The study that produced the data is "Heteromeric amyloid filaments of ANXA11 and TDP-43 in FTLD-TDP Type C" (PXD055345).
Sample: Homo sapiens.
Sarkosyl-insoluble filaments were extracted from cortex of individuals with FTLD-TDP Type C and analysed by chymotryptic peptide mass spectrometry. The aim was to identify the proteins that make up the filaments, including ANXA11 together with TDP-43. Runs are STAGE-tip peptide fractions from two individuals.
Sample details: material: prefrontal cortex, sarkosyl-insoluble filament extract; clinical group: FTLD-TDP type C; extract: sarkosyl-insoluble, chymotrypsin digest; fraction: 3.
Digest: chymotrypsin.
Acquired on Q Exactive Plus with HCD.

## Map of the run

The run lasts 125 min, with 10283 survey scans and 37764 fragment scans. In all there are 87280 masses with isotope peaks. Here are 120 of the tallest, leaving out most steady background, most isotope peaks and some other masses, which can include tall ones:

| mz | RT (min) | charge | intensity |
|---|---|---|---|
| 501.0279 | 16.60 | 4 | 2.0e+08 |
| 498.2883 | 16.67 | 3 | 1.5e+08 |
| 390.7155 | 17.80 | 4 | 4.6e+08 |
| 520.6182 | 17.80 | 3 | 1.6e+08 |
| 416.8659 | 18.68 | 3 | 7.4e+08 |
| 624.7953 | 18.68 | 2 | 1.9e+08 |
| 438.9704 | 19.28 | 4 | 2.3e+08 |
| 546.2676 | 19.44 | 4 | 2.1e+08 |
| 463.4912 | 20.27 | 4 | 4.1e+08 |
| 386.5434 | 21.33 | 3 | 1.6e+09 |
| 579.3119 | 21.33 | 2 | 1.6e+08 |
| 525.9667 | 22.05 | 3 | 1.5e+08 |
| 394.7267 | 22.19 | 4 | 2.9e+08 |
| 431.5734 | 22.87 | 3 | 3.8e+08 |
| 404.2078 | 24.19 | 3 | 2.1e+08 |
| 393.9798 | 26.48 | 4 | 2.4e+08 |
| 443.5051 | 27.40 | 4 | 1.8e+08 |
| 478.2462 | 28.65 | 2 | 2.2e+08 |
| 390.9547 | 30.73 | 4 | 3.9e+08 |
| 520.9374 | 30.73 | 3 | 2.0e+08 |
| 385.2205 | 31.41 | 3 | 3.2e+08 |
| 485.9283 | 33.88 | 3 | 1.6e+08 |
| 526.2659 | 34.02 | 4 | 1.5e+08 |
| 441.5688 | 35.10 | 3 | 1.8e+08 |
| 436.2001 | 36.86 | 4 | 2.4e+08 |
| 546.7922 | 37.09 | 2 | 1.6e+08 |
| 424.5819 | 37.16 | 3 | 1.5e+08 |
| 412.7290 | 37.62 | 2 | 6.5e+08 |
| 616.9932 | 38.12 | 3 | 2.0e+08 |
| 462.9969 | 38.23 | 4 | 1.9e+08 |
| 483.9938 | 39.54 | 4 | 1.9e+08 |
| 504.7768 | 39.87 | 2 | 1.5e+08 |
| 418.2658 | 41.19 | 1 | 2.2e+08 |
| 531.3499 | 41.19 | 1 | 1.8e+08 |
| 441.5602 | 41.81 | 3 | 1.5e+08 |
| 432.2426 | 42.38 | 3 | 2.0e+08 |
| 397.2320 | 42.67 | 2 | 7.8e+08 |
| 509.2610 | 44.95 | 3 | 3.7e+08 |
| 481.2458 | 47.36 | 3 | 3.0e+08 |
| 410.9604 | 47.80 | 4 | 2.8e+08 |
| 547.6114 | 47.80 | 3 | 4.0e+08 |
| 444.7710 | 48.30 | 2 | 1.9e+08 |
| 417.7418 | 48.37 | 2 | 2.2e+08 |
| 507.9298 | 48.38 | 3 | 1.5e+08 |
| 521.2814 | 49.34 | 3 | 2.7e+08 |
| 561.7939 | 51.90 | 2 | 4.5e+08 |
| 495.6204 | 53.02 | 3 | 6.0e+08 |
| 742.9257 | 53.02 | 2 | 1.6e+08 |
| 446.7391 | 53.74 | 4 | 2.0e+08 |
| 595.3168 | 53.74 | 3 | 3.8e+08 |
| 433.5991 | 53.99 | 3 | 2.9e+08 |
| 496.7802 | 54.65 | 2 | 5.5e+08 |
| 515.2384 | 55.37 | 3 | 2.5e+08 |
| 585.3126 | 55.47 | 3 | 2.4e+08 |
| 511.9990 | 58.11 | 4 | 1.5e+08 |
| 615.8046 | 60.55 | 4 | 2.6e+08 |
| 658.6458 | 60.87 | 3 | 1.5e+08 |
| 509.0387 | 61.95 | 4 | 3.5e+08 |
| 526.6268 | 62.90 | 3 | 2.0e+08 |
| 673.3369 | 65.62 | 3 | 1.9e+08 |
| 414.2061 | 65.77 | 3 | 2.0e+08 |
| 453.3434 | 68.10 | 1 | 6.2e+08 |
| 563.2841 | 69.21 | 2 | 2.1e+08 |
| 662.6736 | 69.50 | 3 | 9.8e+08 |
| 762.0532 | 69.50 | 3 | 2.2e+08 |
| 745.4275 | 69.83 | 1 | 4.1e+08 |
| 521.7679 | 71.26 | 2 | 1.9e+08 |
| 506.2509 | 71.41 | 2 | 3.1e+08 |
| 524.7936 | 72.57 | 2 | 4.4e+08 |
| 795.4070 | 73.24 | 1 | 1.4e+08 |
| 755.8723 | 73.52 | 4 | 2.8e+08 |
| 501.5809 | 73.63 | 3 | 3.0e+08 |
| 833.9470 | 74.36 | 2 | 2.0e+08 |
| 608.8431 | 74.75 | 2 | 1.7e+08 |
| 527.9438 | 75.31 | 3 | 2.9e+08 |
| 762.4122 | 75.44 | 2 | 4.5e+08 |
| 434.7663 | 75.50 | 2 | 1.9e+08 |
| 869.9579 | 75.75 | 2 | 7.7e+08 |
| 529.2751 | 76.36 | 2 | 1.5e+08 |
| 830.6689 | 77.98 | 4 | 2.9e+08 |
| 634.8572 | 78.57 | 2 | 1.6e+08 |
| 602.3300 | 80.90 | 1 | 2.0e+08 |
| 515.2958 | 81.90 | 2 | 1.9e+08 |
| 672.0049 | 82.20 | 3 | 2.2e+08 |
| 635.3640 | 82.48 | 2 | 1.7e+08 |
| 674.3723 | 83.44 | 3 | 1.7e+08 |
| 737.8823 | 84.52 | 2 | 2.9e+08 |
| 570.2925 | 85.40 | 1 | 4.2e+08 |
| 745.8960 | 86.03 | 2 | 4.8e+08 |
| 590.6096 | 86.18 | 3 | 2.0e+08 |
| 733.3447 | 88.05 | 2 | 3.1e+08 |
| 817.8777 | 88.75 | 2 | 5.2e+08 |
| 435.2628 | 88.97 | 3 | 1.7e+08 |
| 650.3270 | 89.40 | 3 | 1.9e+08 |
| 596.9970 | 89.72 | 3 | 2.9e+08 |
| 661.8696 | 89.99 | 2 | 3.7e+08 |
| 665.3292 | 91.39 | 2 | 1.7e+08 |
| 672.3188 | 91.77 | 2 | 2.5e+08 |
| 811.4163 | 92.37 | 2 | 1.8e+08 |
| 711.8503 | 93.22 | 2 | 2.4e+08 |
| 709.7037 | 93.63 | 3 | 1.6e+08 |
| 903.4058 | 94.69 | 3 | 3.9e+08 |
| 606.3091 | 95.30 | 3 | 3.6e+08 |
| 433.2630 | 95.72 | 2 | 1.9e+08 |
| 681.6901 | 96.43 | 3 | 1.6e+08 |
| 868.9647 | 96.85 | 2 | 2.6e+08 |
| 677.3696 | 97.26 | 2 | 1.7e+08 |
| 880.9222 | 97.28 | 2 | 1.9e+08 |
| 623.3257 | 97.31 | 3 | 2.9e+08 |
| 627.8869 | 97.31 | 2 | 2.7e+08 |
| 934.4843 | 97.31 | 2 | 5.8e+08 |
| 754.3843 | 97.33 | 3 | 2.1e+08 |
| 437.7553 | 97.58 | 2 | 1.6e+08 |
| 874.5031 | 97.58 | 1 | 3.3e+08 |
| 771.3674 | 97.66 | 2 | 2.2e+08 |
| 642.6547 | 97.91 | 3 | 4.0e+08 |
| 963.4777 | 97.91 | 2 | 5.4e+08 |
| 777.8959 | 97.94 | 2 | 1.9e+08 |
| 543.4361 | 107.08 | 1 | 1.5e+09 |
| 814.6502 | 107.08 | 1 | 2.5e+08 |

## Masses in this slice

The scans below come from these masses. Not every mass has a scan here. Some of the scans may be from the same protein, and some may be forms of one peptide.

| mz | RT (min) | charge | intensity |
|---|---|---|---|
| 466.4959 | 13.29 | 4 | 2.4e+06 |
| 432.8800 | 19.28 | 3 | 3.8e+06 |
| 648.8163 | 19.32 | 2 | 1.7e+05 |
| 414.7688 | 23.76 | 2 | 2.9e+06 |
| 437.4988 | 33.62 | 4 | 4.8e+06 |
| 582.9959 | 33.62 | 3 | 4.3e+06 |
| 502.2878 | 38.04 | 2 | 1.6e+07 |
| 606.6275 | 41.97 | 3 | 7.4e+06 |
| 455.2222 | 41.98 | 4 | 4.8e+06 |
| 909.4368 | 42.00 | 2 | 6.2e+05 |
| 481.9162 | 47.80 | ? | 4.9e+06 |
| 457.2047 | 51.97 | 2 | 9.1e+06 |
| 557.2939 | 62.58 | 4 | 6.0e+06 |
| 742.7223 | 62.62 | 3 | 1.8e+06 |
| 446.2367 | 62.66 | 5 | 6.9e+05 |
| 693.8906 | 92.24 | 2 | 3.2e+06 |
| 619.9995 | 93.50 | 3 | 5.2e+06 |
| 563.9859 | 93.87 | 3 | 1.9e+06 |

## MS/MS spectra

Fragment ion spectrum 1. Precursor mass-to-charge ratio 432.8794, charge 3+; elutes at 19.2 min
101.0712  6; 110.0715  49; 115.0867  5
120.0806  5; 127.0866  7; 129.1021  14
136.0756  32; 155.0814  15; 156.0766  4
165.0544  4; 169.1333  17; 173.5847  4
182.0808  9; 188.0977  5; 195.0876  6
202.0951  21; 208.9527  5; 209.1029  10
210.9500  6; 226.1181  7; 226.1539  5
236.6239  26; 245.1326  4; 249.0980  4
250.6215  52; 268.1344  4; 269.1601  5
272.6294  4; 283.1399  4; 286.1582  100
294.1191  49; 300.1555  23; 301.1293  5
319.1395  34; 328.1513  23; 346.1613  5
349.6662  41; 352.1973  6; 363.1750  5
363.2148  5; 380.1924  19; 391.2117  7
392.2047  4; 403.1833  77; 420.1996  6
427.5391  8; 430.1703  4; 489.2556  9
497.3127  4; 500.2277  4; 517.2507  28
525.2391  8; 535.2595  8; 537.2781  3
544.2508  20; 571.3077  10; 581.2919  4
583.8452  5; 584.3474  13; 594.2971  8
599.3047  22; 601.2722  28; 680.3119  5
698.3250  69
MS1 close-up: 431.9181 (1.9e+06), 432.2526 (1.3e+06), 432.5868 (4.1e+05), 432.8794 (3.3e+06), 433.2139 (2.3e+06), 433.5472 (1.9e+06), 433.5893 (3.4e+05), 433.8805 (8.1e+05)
Interpreted peaks: 101.0712 -> imm Q | 110.0715 -> imm H | 127.0866 -> int. GP-CO | 136.0756 -> imm Y | 155.0814 -> int. GP | 173.5847 -> b3²⁺ | 182.0808 -> y1 | 195.0876 -> int. HG | 202.0951 -> b4²⁺ | 209.1029 -> b2 | 226.1181 -> int. PQ | 250.6215 -> b5²⁺ | 272.6294 -> y4²⁺ | 283.1399 -> int. GPQ | 300.1555 -> b6²⁺ | 301.1293 -> y2-H2O | 319.1395 -> y2 | 328.1513 -> b3-H2O | 346.1613 -> b3 | 349.6662 -> y6²⁺ | 363.1750 -> int. PQH | 380.1924 -> int. PGPQ | 403.1833 -> b4 | 420.1996 -> int. GPQH | 430.1703 -> y3-NH3 | 517.2507 -> int. PGPQH | 544.2508 -> y4 | 571.3077 -> a6 | 581.2919 -> b6-H2O | 599.3047 -> b6 | 601.2722 -> y5 | 698.3250 -> y6
Peptide: HAHGPVPGPQHY, 99%
From: IQ motif and SEC7 domain-containing protein 2 (IQSEC2, Q5JU85)

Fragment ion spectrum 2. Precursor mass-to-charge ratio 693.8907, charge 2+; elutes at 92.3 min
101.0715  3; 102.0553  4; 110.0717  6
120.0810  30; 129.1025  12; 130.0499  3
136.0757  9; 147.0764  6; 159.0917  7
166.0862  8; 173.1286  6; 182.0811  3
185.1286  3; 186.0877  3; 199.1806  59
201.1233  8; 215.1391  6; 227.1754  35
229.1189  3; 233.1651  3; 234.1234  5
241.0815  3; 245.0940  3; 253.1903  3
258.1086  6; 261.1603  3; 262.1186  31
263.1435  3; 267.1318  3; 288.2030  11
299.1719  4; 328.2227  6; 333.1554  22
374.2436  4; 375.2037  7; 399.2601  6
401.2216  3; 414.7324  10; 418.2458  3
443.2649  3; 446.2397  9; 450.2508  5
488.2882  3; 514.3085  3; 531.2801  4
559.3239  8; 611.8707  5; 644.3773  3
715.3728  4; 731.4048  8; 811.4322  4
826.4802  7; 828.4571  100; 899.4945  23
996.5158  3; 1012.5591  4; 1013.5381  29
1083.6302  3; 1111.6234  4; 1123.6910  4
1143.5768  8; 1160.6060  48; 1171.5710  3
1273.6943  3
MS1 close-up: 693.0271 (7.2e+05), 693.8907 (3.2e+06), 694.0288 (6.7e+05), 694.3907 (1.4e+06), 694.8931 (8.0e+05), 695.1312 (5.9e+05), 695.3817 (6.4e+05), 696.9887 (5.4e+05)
Interpreted peaks: 101.0715 -> imm Q | 120.0810 -> imm F | 173.1286 -> int. SL-CO | 186.0877 -> int. NA | 199.1806 -> a2 | 201.1233 -> int. SL | 227.1754 -> b2 | 233.1651 -> int. IF-CO | 234.1234 -> int. FN-CO | 261.1603 -> int. IF | 262.1186 -> int. FN | 288.2030 -> y2 | 333.1554 -> int. FNA | 374.2436 -> b3 | 375.2037 -> int. IFN | 414.7324 -> y7²⁺ | 446.2397 -> int. IFNA | 450.2508 -> y8²⁺ | 488.2882 -> b4 | 559.3239 -> b5 | 644.3773 -> y5 | 731.4048 -> y6 | 811.4322 -> y7-NH3 | 828.4571 -> y7 | 899.4945 -> y8 | 996.5158 -> y9-NH3 | 1013.5381 -> y9 | 1143.5768 -> y10-NH3 | 1160.6060 -> y10 | 1273.6943 -> y11
Peptide: IIFNAPSLQDRL, 99%
From: IQ motif and SEC7 domain-containing protein 2 (IQSEC2, Q5JU85)

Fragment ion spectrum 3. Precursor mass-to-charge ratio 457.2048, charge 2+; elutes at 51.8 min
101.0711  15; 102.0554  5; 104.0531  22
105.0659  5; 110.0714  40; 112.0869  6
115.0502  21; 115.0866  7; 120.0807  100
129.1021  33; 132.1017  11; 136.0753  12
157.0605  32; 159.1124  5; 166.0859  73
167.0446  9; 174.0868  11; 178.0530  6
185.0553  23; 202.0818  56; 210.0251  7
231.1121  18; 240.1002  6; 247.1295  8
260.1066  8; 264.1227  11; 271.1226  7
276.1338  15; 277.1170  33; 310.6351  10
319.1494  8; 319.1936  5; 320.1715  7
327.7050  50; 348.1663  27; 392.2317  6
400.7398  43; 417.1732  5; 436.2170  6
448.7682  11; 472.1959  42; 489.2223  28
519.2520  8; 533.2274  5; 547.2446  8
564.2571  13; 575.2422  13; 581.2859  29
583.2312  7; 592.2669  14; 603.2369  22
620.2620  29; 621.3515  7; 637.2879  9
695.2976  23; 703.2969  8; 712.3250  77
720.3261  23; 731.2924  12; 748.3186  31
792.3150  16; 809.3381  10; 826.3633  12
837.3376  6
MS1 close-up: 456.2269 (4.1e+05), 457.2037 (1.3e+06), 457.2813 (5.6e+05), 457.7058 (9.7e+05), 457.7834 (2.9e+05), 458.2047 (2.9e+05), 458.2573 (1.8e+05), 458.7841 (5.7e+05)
Interpreted peaks: 101.0711 -> imm Q | 104.0531 -> imm M | 112.0869 -> imm R-NH3 | 120.0807 -> imm F | 166.0859 -> y1 | 174.0868 -> a2 | 185.0553 -> b2-NH3 | 202.0818 -> b2 | 260.1066 -> int. MQ | 276.1338 -> y2-H2O | 277.1170 -> y2-NH3 | 310.6351 -> b5²⁺ | 472.1959 -> b4-NH3 | 489.2223 -> b4 | 533.2274 -> int. NMRM | 547.2446 -> int. MRMQ | 564.2571 -> y4-NH3 | 581.2859 -> y4 | 592.2669 -> a5 | 603.2369 -> b5-NH3 | 620.2620 -> b5 | 695.2976 -> y5-NH3 | 712.3250 -> y5 | 720.3261 -> a6 | 731.2924 -> b6-NH3 | 748.3186 -> b6 | 809.3381 -> y6-NH3 | 826.3633 -> y6
Peptide: SNMRMQF, 99%
From: IQ motif and SEC7 domain-containing protein 2 (IQSEC2, Q5JU85) (or a close relative)

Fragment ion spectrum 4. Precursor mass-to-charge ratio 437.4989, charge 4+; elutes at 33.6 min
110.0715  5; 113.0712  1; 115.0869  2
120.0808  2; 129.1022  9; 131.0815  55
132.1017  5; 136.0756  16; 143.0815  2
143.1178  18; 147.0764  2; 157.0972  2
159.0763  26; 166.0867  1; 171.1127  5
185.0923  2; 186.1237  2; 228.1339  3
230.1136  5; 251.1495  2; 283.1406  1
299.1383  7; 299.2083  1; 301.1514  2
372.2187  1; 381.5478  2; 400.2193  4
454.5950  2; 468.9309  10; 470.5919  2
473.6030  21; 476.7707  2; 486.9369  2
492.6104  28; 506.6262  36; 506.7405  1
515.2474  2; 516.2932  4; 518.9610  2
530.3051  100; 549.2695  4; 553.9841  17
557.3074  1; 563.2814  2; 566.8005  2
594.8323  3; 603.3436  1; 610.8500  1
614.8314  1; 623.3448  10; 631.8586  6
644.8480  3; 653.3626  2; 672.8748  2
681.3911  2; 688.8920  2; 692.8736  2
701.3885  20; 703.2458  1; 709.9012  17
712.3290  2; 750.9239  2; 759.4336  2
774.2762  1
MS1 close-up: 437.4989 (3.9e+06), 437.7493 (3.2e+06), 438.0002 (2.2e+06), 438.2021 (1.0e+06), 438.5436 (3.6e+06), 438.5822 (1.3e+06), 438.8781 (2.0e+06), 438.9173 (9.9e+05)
Interpreted peaks: 115.0869 -> int. AA-CO | 129.1022 -> int. VG-CO | 131.0815 -> a2 | 132.1017 -> y1 | 143.0815 -> int. AA | 143.1178 -> int. AV-CO | 157.0972 -> int. VG | 159.0763 -> b2 | 171.1127 -> int. AV | 228.1339 -> int. AVG | 230.1136 -> b3 | 454.5950 -> y12³⁺ | 473.6030 -> y13³⁺ | 476.7707 -> y8²⁺ | 506.6262 -> y14³⁺ | 530.3051 -> y15³⁺ | 553.9841 -> y16³⁺ | 594.8323 -> y10-NH3²⁺ | 603.3436 -> y10²⁺ | 623.3448 -> y11-NH3²⁺ | 631.8586 -> y11²⁺ | 672.8748 -> y12-NH3²⁺ | 681.3911 -> y12²⁺ | 701.3885 -> y13-NH3²⁺ | 709.9012 -> y13²⁺ | 750.9239 -> y14-NH3²⁺ | 759.4336 -> y14²⁺
Peptide: SAAVGVGPRPPRERGQL, 99%
From: IQ motif and SEC7 domain-containing protein 2 (IQSEC2, Q5JU85)

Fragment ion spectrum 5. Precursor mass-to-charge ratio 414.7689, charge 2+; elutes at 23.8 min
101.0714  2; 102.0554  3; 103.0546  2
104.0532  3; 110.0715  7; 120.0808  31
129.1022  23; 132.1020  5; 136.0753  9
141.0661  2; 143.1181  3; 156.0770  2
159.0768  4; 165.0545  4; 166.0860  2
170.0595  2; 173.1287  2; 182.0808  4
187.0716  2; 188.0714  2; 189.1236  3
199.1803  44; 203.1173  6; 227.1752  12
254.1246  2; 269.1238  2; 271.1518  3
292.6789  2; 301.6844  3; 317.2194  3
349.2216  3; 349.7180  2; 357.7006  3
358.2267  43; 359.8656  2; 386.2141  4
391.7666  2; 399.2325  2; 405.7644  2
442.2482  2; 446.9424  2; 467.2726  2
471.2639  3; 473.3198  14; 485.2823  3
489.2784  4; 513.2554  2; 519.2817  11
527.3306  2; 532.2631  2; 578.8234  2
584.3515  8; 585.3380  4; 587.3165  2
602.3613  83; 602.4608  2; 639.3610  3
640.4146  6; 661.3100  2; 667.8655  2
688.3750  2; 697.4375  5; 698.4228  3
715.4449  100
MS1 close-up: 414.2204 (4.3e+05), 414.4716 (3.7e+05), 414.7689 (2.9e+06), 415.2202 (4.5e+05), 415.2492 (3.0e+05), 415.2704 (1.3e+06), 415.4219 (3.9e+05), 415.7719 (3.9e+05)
Interpreted peaks: 102.0554 -> imm E | 132.1020 -> y1 | 189.1236 -> y2 | 199.1803 -> a2 | 227.1752 -> b2 | 292.6789 -> y5-H2O²⁺ | 301.6844 -> y5²⁺ | 317.2194 -> y3 | 349.2216 -> b6²⁺ | 358.2267 -> y6²⁺ | 399.2325 -> int. LER | 405.7644 -> precursor-H2O²⁺ | 471.2639 -> int. ERKG | 473.3198 -> y4 | 527.3306 -> int. LERK | 584.3515 -> y5-H2O | 585.3380 -> y5-NH3 | 602.3613 -> y5 | 640.4146 -> b5 | 697.4375 -> b6 | 698.4228 -> y6-NH3 | 715.4449 -> y6
Peptide: ILERKGL, 99%
From: IQ motif and SEC7 domain-containing protein 2 (IQSEC2, Q5JU85)

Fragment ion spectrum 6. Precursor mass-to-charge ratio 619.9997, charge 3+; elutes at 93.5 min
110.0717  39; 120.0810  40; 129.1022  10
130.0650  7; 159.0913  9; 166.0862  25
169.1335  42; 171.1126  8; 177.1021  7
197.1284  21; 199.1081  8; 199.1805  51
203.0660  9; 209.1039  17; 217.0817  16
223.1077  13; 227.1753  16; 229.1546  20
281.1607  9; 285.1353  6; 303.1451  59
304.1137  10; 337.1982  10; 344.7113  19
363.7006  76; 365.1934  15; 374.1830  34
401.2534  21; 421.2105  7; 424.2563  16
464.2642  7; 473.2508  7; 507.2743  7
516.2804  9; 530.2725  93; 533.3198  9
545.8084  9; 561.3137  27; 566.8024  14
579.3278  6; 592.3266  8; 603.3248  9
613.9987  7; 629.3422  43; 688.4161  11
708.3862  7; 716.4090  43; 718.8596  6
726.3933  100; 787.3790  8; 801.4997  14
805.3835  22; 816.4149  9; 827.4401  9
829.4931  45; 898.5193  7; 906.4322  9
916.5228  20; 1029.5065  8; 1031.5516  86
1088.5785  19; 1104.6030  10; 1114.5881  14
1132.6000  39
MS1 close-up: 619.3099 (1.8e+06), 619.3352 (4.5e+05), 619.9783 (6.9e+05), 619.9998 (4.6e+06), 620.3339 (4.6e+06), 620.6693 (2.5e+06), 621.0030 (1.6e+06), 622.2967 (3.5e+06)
Interpreted peaks: 110.0717 -> imm H | 120.0810 -> imm F | 166.0862 -> y1 | 169.1335 -> int. PV-CO | 171.1126 -> int. VA | 197.1284 -> int. PV | 199.1081 -> int. TP | 199.1805 -> a2 | 203.0660 -> int. SD | 209.1039 -> int. AH | 217.0817 -> int. DT | 227.1753 -> b2 | 285.1353 -> y2-H2O | 303.1451 -> y2 | 304.1137 -> int. SDT | 363.7006 -> y7²⁺ | 365.1934 -> int. GVAH | 374.1830 -> y3 | 424.2563 -> int. PVGVA | 473.2508 -> y4 | 507.2743 -> b9-H2O²⁺ | 516.2804 -> b9²⁺ | 530.2725 -> y5 | 561.3137 -> int. PVGVAH | 566.8024 -> b10²⁺ | 613.9987 -> precursor-H2O³⁺ | 629.3422 -> y6 | 688.4161 -> a6 | 716.4090 -> b6 | 726.3933 -> y7 | 801.4997 -> a7 | 816.4149 -> y15²⁺ | 827.4401 -> y8 | 829.4931 -> b7 | 898.5193 -> b8-H2O | 916.5228 -> b8 | 1029.5065 -> y10 | 1031.5516 -> b9 | 1104.6030 -> a10 | 1114.5881 -> b10-H2O | 1132.6000 -> b10
Peptide: LIERGFLSDTPVGVAHF, 99%
From: IQ motif and SEC7 domain-containing protein 2 (IQSEC2, Q5JU85)

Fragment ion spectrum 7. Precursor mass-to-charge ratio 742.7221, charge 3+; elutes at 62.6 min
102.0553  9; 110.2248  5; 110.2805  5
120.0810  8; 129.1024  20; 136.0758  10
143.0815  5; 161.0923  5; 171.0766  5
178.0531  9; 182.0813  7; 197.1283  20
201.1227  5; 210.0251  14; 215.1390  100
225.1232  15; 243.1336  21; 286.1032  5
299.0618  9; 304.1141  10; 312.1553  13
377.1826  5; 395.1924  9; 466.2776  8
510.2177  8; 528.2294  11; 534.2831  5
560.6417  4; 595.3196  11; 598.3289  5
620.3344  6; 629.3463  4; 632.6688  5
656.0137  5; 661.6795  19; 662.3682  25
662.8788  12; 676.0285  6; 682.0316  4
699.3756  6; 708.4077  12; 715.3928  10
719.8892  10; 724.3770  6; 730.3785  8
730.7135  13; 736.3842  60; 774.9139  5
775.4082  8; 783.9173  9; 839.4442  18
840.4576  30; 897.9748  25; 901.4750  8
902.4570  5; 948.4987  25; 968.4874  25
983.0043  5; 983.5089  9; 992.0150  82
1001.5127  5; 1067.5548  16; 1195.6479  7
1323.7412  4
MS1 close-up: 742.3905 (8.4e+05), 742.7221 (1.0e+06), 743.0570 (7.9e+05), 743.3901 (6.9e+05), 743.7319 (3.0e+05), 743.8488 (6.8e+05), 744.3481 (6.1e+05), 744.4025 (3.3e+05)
Interpreted peaks: 102.0553 -> a1 | 136.0758 -> imm Y | 182.0813 -> y1 | 201.1227 -> int. LS | 215.1390 -> a2 | 225.1232 -> b2-H2O | 243.1336 -> b2 | 286.1032 -> int. STD-H2O | 304.1141 -> int. STD | 312.1553 -> b3-H2O | 466.2776 -> y3 | 528.2294 -> b5-H2O | 534.2831 -> y8²⁺ | 595.3196 -> y4 | 598.3289 -> y9²⁺ | 620.3344 -> b11-H2O²⁺ | 632.6688 -> y15³⁺ | 661.6795 -> y16³⁺ | 699.3756 -> y17³⁺ | 708.4077 -> y5 | 719.8892 -> y11²⁺ | 736.3842 -> precursor-H2O³⁺ | 774.9139 -> y12-H2O²⁺ | 775.4082 -> y12-NH3²⁺ | 783.9173 -> y12²⁺ | 839.4442 -> y6 | 840.4576 -> y13²⁺ | 897.9748 -> y14²⁺ | 948.4987 -> y15²⁺ | 968.4874 -> y7 | 983.0043 -> y16-H2O²⁺ | 983.5089 -> y16-NH3²⁺ | 992.0150 -> y16²⁺ | 1067.5548 -> y8 | 1195.6479 -> y9 | 1323.7412 -> y10
Peptide: ELSTDLQDKKVEMLERKY as its M+1 isotope, 99%
From: IQ motif and SEC7 domain-containing protein 2 (IQSEC2, Q5JU85)

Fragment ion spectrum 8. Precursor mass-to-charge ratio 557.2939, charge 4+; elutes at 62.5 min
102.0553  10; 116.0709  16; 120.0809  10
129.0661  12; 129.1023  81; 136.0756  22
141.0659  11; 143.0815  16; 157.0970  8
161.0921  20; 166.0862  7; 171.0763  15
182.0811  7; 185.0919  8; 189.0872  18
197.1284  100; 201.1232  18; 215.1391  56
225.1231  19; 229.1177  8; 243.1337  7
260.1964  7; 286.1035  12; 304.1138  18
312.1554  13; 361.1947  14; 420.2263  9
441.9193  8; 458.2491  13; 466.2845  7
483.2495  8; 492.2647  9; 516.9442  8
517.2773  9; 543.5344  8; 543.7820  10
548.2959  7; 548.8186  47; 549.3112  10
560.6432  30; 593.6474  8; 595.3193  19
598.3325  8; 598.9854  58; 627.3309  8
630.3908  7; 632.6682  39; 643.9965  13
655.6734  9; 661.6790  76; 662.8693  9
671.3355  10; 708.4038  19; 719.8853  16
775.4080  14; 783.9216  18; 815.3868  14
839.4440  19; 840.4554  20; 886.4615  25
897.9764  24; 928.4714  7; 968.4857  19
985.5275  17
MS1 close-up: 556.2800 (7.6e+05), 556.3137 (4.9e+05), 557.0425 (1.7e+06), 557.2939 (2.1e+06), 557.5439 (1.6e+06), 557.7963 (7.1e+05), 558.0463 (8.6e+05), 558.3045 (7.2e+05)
Interpreted peaks: 102.0553 -> a1 | 136.0756 -> imm Y | 161.0921 -> int. ST-CO | 171.0763 -> int. ST-H2O | 182.0811 -> y1 | 189.0872 -> int. ST | 201.1232 -> int. LS | 215.1391 -> a2 | 225.1231 -> b2-H2O | 229.1177 -> int. DL | 243.1337 -> b2 | 286.1035 -> int. STD-H2O | 304.1138 -> int. STD | 312.1554 -> b3-H2O | 420.2263 -> y6²⁺ | 441.9193 -> y10³⁺ | 560.6432 -> y13³⁺ | 595.3193 -> y4 | 598.3325 -> y9²⁺ | 598.9854 -> y14³⁺ | 632.6682 -> y15³⁺ | 661.6790 -> y16³⁺ | 708.4038 -> y5 | 719.8853 -> y11²⁺ | 775.4080 -> y12-NH3²⁺ | 783.9216 -> y12²⁺ | 839.4440 -> y6 | 840.4554 -> y13²⁺ | 897.9764 -> y14²⁺ | 968.4857 -> y7
Peptide: ELSTDLQDKKVEMLERKY as its M+1 isotope, 99%
From: IQ motif and SEC7 domain-containing protein 2 (IQSEC2, Q5JU85)

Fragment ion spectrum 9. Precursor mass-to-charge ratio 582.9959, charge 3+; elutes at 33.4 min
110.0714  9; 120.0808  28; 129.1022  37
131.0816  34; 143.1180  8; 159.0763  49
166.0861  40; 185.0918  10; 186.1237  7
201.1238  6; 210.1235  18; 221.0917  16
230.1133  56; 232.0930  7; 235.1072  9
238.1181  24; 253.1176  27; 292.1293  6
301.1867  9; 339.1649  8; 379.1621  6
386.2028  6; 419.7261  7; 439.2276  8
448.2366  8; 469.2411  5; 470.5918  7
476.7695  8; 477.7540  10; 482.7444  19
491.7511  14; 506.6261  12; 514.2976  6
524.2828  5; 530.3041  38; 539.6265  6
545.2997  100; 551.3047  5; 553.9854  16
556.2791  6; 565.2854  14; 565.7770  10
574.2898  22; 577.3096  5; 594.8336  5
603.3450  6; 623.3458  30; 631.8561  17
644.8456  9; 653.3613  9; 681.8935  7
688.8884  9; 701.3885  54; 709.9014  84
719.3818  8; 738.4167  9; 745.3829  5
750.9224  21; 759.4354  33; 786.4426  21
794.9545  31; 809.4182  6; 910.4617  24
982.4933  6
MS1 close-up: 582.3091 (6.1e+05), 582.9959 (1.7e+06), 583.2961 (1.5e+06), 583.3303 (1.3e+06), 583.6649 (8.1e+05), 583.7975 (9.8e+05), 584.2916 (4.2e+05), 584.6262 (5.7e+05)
The same neutral mass as scan 4, at another charge and at about the same time. Shared peaks include that scan's y8²⁺, y10²⁺, y11²⁺, y13²⁺, y14²⁺, y14³⁺, y15³⁺ and y16³⁺.
Interpreted peaks: 131.0816 -> a2 | 159.0763 -> b2 | 230.1133 -> b3 | 386.2028 -> b5 | 419.7261 -> y7-NH3²⁺ | 476.7695 -> y8²⁺ | 506.6261 -> y14³⁺ | 524.2828 -> b7-H2O | 530.3041 -> y15³⁺ | 553.9854 -> y16³⁺ | 594.8336 -> y10-NH3²⁺ | 603.3450 -> y10²⁺ | 623.3458 -> y11-NH3²⁺ | 631.8561 -> y11²⁺ | 701.3885 -> y13-NH3²⁺ | 709.9014 -> y13²⁺ | 750.9224 -> y14-NH3²⁺ | 759.4354 -> y14²⁺ | 786.4426 -> y15-NH3²⁺ | 794.9545 -> y15²⁺
Peptide: SAAVGVGPRPPRERGQL, 90%
From: IQ motif and SEC7 domain-containing protein 2 (IQSEC2, Q5JU85)

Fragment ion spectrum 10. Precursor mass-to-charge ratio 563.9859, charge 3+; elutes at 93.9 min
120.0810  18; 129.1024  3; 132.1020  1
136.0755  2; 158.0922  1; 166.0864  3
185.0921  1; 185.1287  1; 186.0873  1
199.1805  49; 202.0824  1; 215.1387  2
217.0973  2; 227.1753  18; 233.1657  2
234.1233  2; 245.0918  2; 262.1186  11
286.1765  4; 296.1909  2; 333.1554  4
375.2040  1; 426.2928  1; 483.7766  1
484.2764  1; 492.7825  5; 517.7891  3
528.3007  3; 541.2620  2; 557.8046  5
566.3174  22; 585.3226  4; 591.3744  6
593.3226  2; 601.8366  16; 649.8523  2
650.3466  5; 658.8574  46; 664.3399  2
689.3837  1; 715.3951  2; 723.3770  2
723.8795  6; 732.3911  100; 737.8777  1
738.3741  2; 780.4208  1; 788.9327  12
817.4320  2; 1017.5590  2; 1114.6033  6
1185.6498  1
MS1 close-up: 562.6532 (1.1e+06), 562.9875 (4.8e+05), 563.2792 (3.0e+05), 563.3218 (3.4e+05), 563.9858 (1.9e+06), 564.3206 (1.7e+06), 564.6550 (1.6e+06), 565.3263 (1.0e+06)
Compared with scan 2, this peptide measures about 303.17 Da heavier. Shared peaks include that scan's b2. Shifted by that mass, divided by the ion's charge: scan 2's y2 to 591.3744 (y4 here), y7²⁺ to 566.3174 (y9²⁺ here), y8²⁺ to 601.8366 (y10²⁺ here).
Interpreted peaks: 120.0810 -> imm F | 158.0922 -> int. NA-CO | 166.0864 -> y1 | 185.0921 -> int. PS | 186.0873 -> int. NA | 199.1805 -> a2 | 227.1753 -> b2 | 234.1233 -> int. FN-CO | 262.1186 -> int. FN | 296.1909 -> y4²⁺ | 333.1554 -> int. FNA | 375.2040 -> int. IFN | 426.2928 -> int. RLR | 517.7891 -> y8²⁺ | 541.2620 -> int. PSLQD | 557.8046 -> y9-NH3²⁺ | 566.3174 -> y9²⁺ | 591.3744 -> y4 | 593.3226 -> y10-NH3²⁺ | 601.8366 -> y10²⁺ | 649.8523 -> y11-H2O²⁺ | 650.3466 -> y11-NH3²⁺ | 658.8574 -> y11²⁺ | 723.8795 -> y12-NH3²⁺ | 732.3911 -> y12²⁺ | 780.4208 -> y13-NH3²⁺ | 788.9327 -> y13²⁺ | 817.4320 -> y6-NH3 | 1114.6033 -> y9-NH3
Peptide: IIFNAPSLQDRLRF, 99%
From: IQ motif and SEC7 domain-containing protein 2 (IQSEC2, Q5JU85)

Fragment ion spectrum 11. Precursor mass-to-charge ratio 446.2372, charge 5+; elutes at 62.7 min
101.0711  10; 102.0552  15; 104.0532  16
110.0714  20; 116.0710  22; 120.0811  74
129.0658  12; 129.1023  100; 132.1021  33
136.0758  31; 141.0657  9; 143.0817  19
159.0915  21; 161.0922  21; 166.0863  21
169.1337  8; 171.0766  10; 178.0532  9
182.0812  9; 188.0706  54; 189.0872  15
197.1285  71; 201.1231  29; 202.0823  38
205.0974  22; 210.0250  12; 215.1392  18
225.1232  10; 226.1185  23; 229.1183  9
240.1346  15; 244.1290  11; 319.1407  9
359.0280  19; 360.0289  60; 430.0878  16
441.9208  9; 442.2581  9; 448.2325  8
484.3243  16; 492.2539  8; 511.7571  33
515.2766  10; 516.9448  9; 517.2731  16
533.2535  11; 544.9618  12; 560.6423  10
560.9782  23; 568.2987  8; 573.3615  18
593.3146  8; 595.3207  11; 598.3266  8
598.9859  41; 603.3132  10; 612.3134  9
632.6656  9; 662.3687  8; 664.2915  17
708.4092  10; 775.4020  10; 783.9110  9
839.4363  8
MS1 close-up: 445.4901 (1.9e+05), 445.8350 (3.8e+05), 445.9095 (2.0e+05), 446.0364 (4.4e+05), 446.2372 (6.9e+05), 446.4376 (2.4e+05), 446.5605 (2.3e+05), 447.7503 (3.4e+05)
Interpreted peaks: 101.0711 -> imm Q | 102.0552 -> a1 | 104.0532 -> imm M | 136.0758 -> imm Y | 182.0812 -> y1 | 215.1392 -> a2 | 225.1232 -> b2-H2O | 441.9208 -> y10³⁺ | 442.2581 -> y10³⁺ isotope | 560.6423 -> y13³⁺ | 560.9782 -> y13³⁺ isotope | 595.3207 -> y4 | 598.3266 -> y9²⁺ | 598.9859 -> y14³⁺ | 632.6656 -> y15³⁺ | 662.3687 -> y10²⁺ | 708.4092 -> y5 | 775.4020 -> y12-NH3²⁺ | 783.9110 -> y12²⁺ | 839.4363 -> y6
Peptide: ELSTDLQDKKVEMLERKY as its M+2 isotope, 99%
From: IQ motif and SEC7 domain-containing protein 2 (IQSEC2, Q5JU85)

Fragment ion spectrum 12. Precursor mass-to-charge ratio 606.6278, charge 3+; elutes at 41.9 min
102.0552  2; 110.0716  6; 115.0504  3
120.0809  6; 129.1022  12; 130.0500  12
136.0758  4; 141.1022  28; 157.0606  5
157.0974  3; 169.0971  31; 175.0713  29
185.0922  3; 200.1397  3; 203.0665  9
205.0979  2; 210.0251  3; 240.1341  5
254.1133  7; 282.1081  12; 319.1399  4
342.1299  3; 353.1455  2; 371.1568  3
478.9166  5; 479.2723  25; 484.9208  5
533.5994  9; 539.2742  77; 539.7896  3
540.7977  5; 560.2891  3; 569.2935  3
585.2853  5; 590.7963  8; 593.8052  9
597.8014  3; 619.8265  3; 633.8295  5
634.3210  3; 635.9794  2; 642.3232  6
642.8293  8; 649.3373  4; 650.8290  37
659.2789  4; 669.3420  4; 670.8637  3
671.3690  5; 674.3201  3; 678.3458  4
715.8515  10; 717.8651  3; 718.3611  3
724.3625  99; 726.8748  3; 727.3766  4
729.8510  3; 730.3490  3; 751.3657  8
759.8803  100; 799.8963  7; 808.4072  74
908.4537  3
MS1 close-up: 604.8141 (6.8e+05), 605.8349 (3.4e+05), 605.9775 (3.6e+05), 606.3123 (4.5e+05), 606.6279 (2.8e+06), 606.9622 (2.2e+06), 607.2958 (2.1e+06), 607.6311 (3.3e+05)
Interpreted peaks: 110.0716 -> imm H | 120.0809 -> imm F | 136.0758 -> imm Y | 141.1022 -> int. PA-CO | 157.0974 -> int. SP-CO | 169.0971 -> int. PA | 175.0713 -> a2 | 185.0922 -> int. SP | 203.0665 -> b2 | 282.1081 -> b3-H2O | 319.1399 -> y2 | 353.1455 -> b4-H2O | 371.1568 -> b4 | 479.2723 -> y7²⁺ | 539.2742 -> y13³⁺ | 593.8052 -> y9²⁺ | 650.8290 -> y10²⁺ | 659.2789 -> int. PAFNND | 715.8515 -> y11-NH3²⁺ | 724.3625 -> y11²⁺ | 751.3657 -> y12-NH3²⁺ | 759.8803 -> y12²⁺ | 799.8963 -> y13-NH3²⁺ | 808.4072 -> y13²⁺
Peptide: DSPAFNNDVVQRRHY, 99%
From: IQ motif and SEC7 domain-containing protein 2 (IQSEC2, Q5JU85)

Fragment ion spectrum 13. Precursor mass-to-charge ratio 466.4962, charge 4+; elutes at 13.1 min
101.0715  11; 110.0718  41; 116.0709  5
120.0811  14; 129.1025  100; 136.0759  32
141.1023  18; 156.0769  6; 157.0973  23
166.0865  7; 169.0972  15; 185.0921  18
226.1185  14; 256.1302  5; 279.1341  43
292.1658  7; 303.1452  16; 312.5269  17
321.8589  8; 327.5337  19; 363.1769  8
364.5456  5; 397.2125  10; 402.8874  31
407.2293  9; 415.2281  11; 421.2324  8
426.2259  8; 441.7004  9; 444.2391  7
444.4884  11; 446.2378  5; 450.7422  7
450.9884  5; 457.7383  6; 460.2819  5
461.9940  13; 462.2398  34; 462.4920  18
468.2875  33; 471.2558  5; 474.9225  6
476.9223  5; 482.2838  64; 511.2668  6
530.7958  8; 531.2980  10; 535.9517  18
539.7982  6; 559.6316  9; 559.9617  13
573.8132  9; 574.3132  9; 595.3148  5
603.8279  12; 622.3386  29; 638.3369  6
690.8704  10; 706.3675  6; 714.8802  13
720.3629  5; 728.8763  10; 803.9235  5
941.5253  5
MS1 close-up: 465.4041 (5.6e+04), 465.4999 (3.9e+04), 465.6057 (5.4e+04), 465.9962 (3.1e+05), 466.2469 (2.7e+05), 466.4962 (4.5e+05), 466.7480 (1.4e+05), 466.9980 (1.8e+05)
Interpreted peaks: 101.0715 -> imm Q | 110.0718 -> imm H | 120.0811 -> imm F | 157.0973 -> a2 | 166.0865 -> y1 | 185.0921 -> b2 | 256.1302 -> b3 | 303.1452 -> y2 | 363.1769 -> int. PQH | 415.2281 -> y11³⁺ | 426.2259 -> b12³⁺ | 444.2391 -> y16⁴⁺ | 444.4884 -> y16⁴⁺ isotope | 511.2668 -> y4-NH3 | 535.9517 -> y14³⁺ | 559.6316 -> y15³⁺ | 559.9617 -> y15³⁺ isotope | 573.8132 -> y10²⁺ | 574.3132 -> y10²⁺ isotope | 622.3386 -> y11²⁺ | 690.8704 -> y12²⁺
Peptide: SPAPQHPPAHKQGPKHF as its M+2 isotope, 98%
From: IQ motif and SEC7 domain-containing protein 2 (IQSEC2, Q5JU85)

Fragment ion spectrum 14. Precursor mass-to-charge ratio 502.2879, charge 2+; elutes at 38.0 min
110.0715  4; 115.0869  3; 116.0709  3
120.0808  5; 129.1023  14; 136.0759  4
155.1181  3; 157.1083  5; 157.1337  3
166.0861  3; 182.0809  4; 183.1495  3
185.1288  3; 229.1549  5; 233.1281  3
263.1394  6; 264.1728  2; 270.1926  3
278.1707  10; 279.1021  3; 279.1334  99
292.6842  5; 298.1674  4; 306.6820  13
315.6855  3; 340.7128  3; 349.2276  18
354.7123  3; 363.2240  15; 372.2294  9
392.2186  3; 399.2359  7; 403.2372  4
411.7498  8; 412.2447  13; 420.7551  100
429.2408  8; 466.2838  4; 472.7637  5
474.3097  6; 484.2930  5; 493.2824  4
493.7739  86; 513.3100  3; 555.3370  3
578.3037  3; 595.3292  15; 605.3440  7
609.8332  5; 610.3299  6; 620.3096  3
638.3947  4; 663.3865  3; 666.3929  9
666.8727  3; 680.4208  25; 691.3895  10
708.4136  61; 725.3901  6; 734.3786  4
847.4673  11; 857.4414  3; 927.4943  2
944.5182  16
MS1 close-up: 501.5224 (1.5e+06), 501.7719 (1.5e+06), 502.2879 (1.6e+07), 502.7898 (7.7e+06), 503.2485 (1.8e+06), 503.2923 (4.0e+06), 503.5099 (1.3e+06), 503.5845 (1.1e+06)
Interpreted peaks: 136.0759 -> imm Y | 182.0809 -> y1 | 270.1926 -> b2 | 278.1707 -> b4²⁺ | 279.1334 -> y2 | 298.1674 -> b5-NH3²⁺ | 306.6820 -> b5²⁺ | 354.7123 -> b6-NH3²⁺ | 363.2240 -> b6²⁺ | 392.2186 -> y3 | 399.2359 -> b3 | 403.2372 -> b7-NH3²⁺ | 411.7498 -> b7²⁺ | 493.2824 -> precursor-H2O²⁺ | 493.7739 -> precursor-NH3²⁺ | 555.3370 -> b4 | 595.3292 -> b5-NH3 | 605.3440 -> y5 | 708.4136 -> b6-NH3 | 734.3786 -> y6 | 847.4673 -> y7
Peptide: RLERGLPY, 99%
From: IQ motif and SEC7 domain-containing protein 2 (IQSEC2, Q5JU85)

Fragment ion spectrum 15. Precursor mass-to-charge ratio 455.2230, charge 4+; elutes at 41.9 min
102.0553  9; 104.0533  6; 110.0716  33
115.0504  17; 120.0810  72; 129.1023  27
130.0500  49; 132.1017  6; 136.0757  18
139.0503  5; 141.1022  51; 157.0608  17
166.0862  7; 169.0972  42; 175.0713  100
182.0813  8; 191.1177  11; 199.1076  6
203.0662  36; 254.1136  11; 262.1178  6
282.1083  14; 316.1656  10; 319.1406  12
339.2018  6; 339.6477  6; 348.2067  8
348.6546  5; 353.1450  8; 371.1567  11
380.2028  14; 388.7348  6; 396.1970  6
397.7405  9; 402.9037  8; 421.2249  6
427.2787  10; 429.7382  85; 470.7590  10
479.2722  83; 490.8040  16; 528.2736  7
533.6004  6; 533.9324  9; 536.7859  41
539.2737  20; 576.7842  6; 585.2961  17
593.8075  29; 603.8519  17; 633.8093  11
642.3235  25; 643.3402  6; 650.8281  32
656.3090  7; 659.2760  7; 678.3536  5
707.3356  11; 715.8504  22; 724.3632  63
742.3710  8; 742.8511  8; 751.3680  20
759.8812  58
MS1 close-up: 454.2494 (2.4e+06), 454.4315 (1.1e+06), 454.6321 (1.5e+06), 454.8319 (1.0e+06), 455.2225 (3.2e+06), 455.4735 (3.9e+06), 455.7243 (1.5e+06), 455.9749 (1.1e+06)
The same neutral mass as scan 12, at another charge and at about the same time. Recurring here: that scan's b4, y2, y7²⁺, y9²⁺, y10²⁺, y11²⁺, y12²⁺ and y13³⁺.
Interpreted peaks: 110.0716 -> imm H | 120.0810 -> imm F | 136.0757 -> imm Y | 141.1022 -> int. PA-CO | 169.0972 -> int. PA | 175.0713 -> a2 | 182.0813 -> y1 | 203.0662 -> b2 | 262.1178 -> int. FN | 282.1083 -> b3-H2O | 316.1656 -> int. PAF | 319.1406 -> y2 | 353.1450 -> b4-H2O | 371.1567 -> b4 | 380.2028 -> y5²⁺ | 421.2249 -> y6-NH3²⁺ | 429.7382 -> y6²⁺ | 470.7590 -> y7-NH3²⁺ | 479.2722 -> y7²⁺ | 528.2736 -> y8-NH3²⁺ | 536.7859 -> y8²⁺ | 539.2737 -> y13³⁺ | 585.2961 -> y9-NH3²⁺ | 593.8075 -> y9²⁺ | 650.8281 -> y10²⁺ | 659.2760 -> int. PAFNND | 715.8504 -> y11-NH3²⁺ | 724.3632 -> y11²⁺ | 742.3710 -> y5-NH3 | 751.3680 -> y12-NH3²⁺ | 759.8812 -> y12²⁺
Peptide: DSPAFNNDVVQRRHY, 99%
From: IQ motif and SEC7 domain-containing protein 2 (IQSEC2, Q5JU85)

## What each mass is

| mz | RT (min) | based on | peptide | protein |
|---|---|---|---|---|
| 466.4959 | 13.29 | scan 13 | SPAPQHPPAHKQGPKHF as its M+2 isotope | IQSEC2 |
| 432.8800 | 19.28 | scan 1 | HAHGPVPGPQHY | IQSEC2 |
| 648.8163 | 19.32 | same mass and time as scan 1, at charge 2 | HAHGPVPGPQHY | IQSEC2 |
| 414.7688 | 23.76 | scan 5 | ILERKGL | IQSEC2 |
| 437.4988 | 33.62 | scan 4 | SAAVGVGPRPPRERGQL | IQSEC2 |
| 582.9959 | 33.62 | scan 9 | SAAVGVGPRPPRERGQL | IQSEC2 |
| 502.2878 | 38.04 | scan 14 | RLERGLPY | IQSEC2 |
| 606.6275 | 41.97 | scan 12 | DSPAFNNDVVQRRHY | IQSEC2 |
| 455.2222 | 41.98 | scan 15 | DSPAFNNDVVQRRHY | IQSEC2 |
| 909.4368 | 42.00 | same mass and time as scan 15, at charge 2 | DSPAFNNDVVQRRHY | IQSEC2 |
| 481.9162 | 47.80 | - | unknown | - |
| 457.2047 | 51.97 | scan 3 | SNMRMQF | IQSEC2 (or a close relative) |
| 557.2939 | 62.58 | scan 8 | ELSTDLQDKKVEMLERKY as its M+1 isotope | IQSEC2 |
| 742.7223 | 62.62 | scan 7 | ELSTDLQDKKVEMLERKY as its M+1 isotope | IQSEC2 |
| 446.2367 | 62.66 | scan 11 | ELSTDLQDKKVEMLERKY as its M+2 isotope | IQSEC2 |
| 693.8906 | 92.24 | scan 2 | IIFNAPSLQDRL | IQSEC2 |
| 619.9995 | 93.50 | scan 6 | LIERGFLSDTPVGVAHF | IQSEC2 |
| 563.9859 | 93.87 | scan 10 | IIFNAPSLQDRLRF | IQSEC2 |

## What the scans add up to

- Scans 1, 2, 3, 4, 5, 6, 7, 8, 9, 10, 11, 12, 13, 14 and 15: 11 peptides of IQ motif and SEC7 domain-containing protein 2 (IQSEC2, Q5JU85). These scans cover residues 189-205, 324-341, 386-392, 425-432, 743-757, 775-798, 1059-1072, 1323-1334 and 1372-1388 of its 1488 residues. 1 of the peptides could also come from a close relative.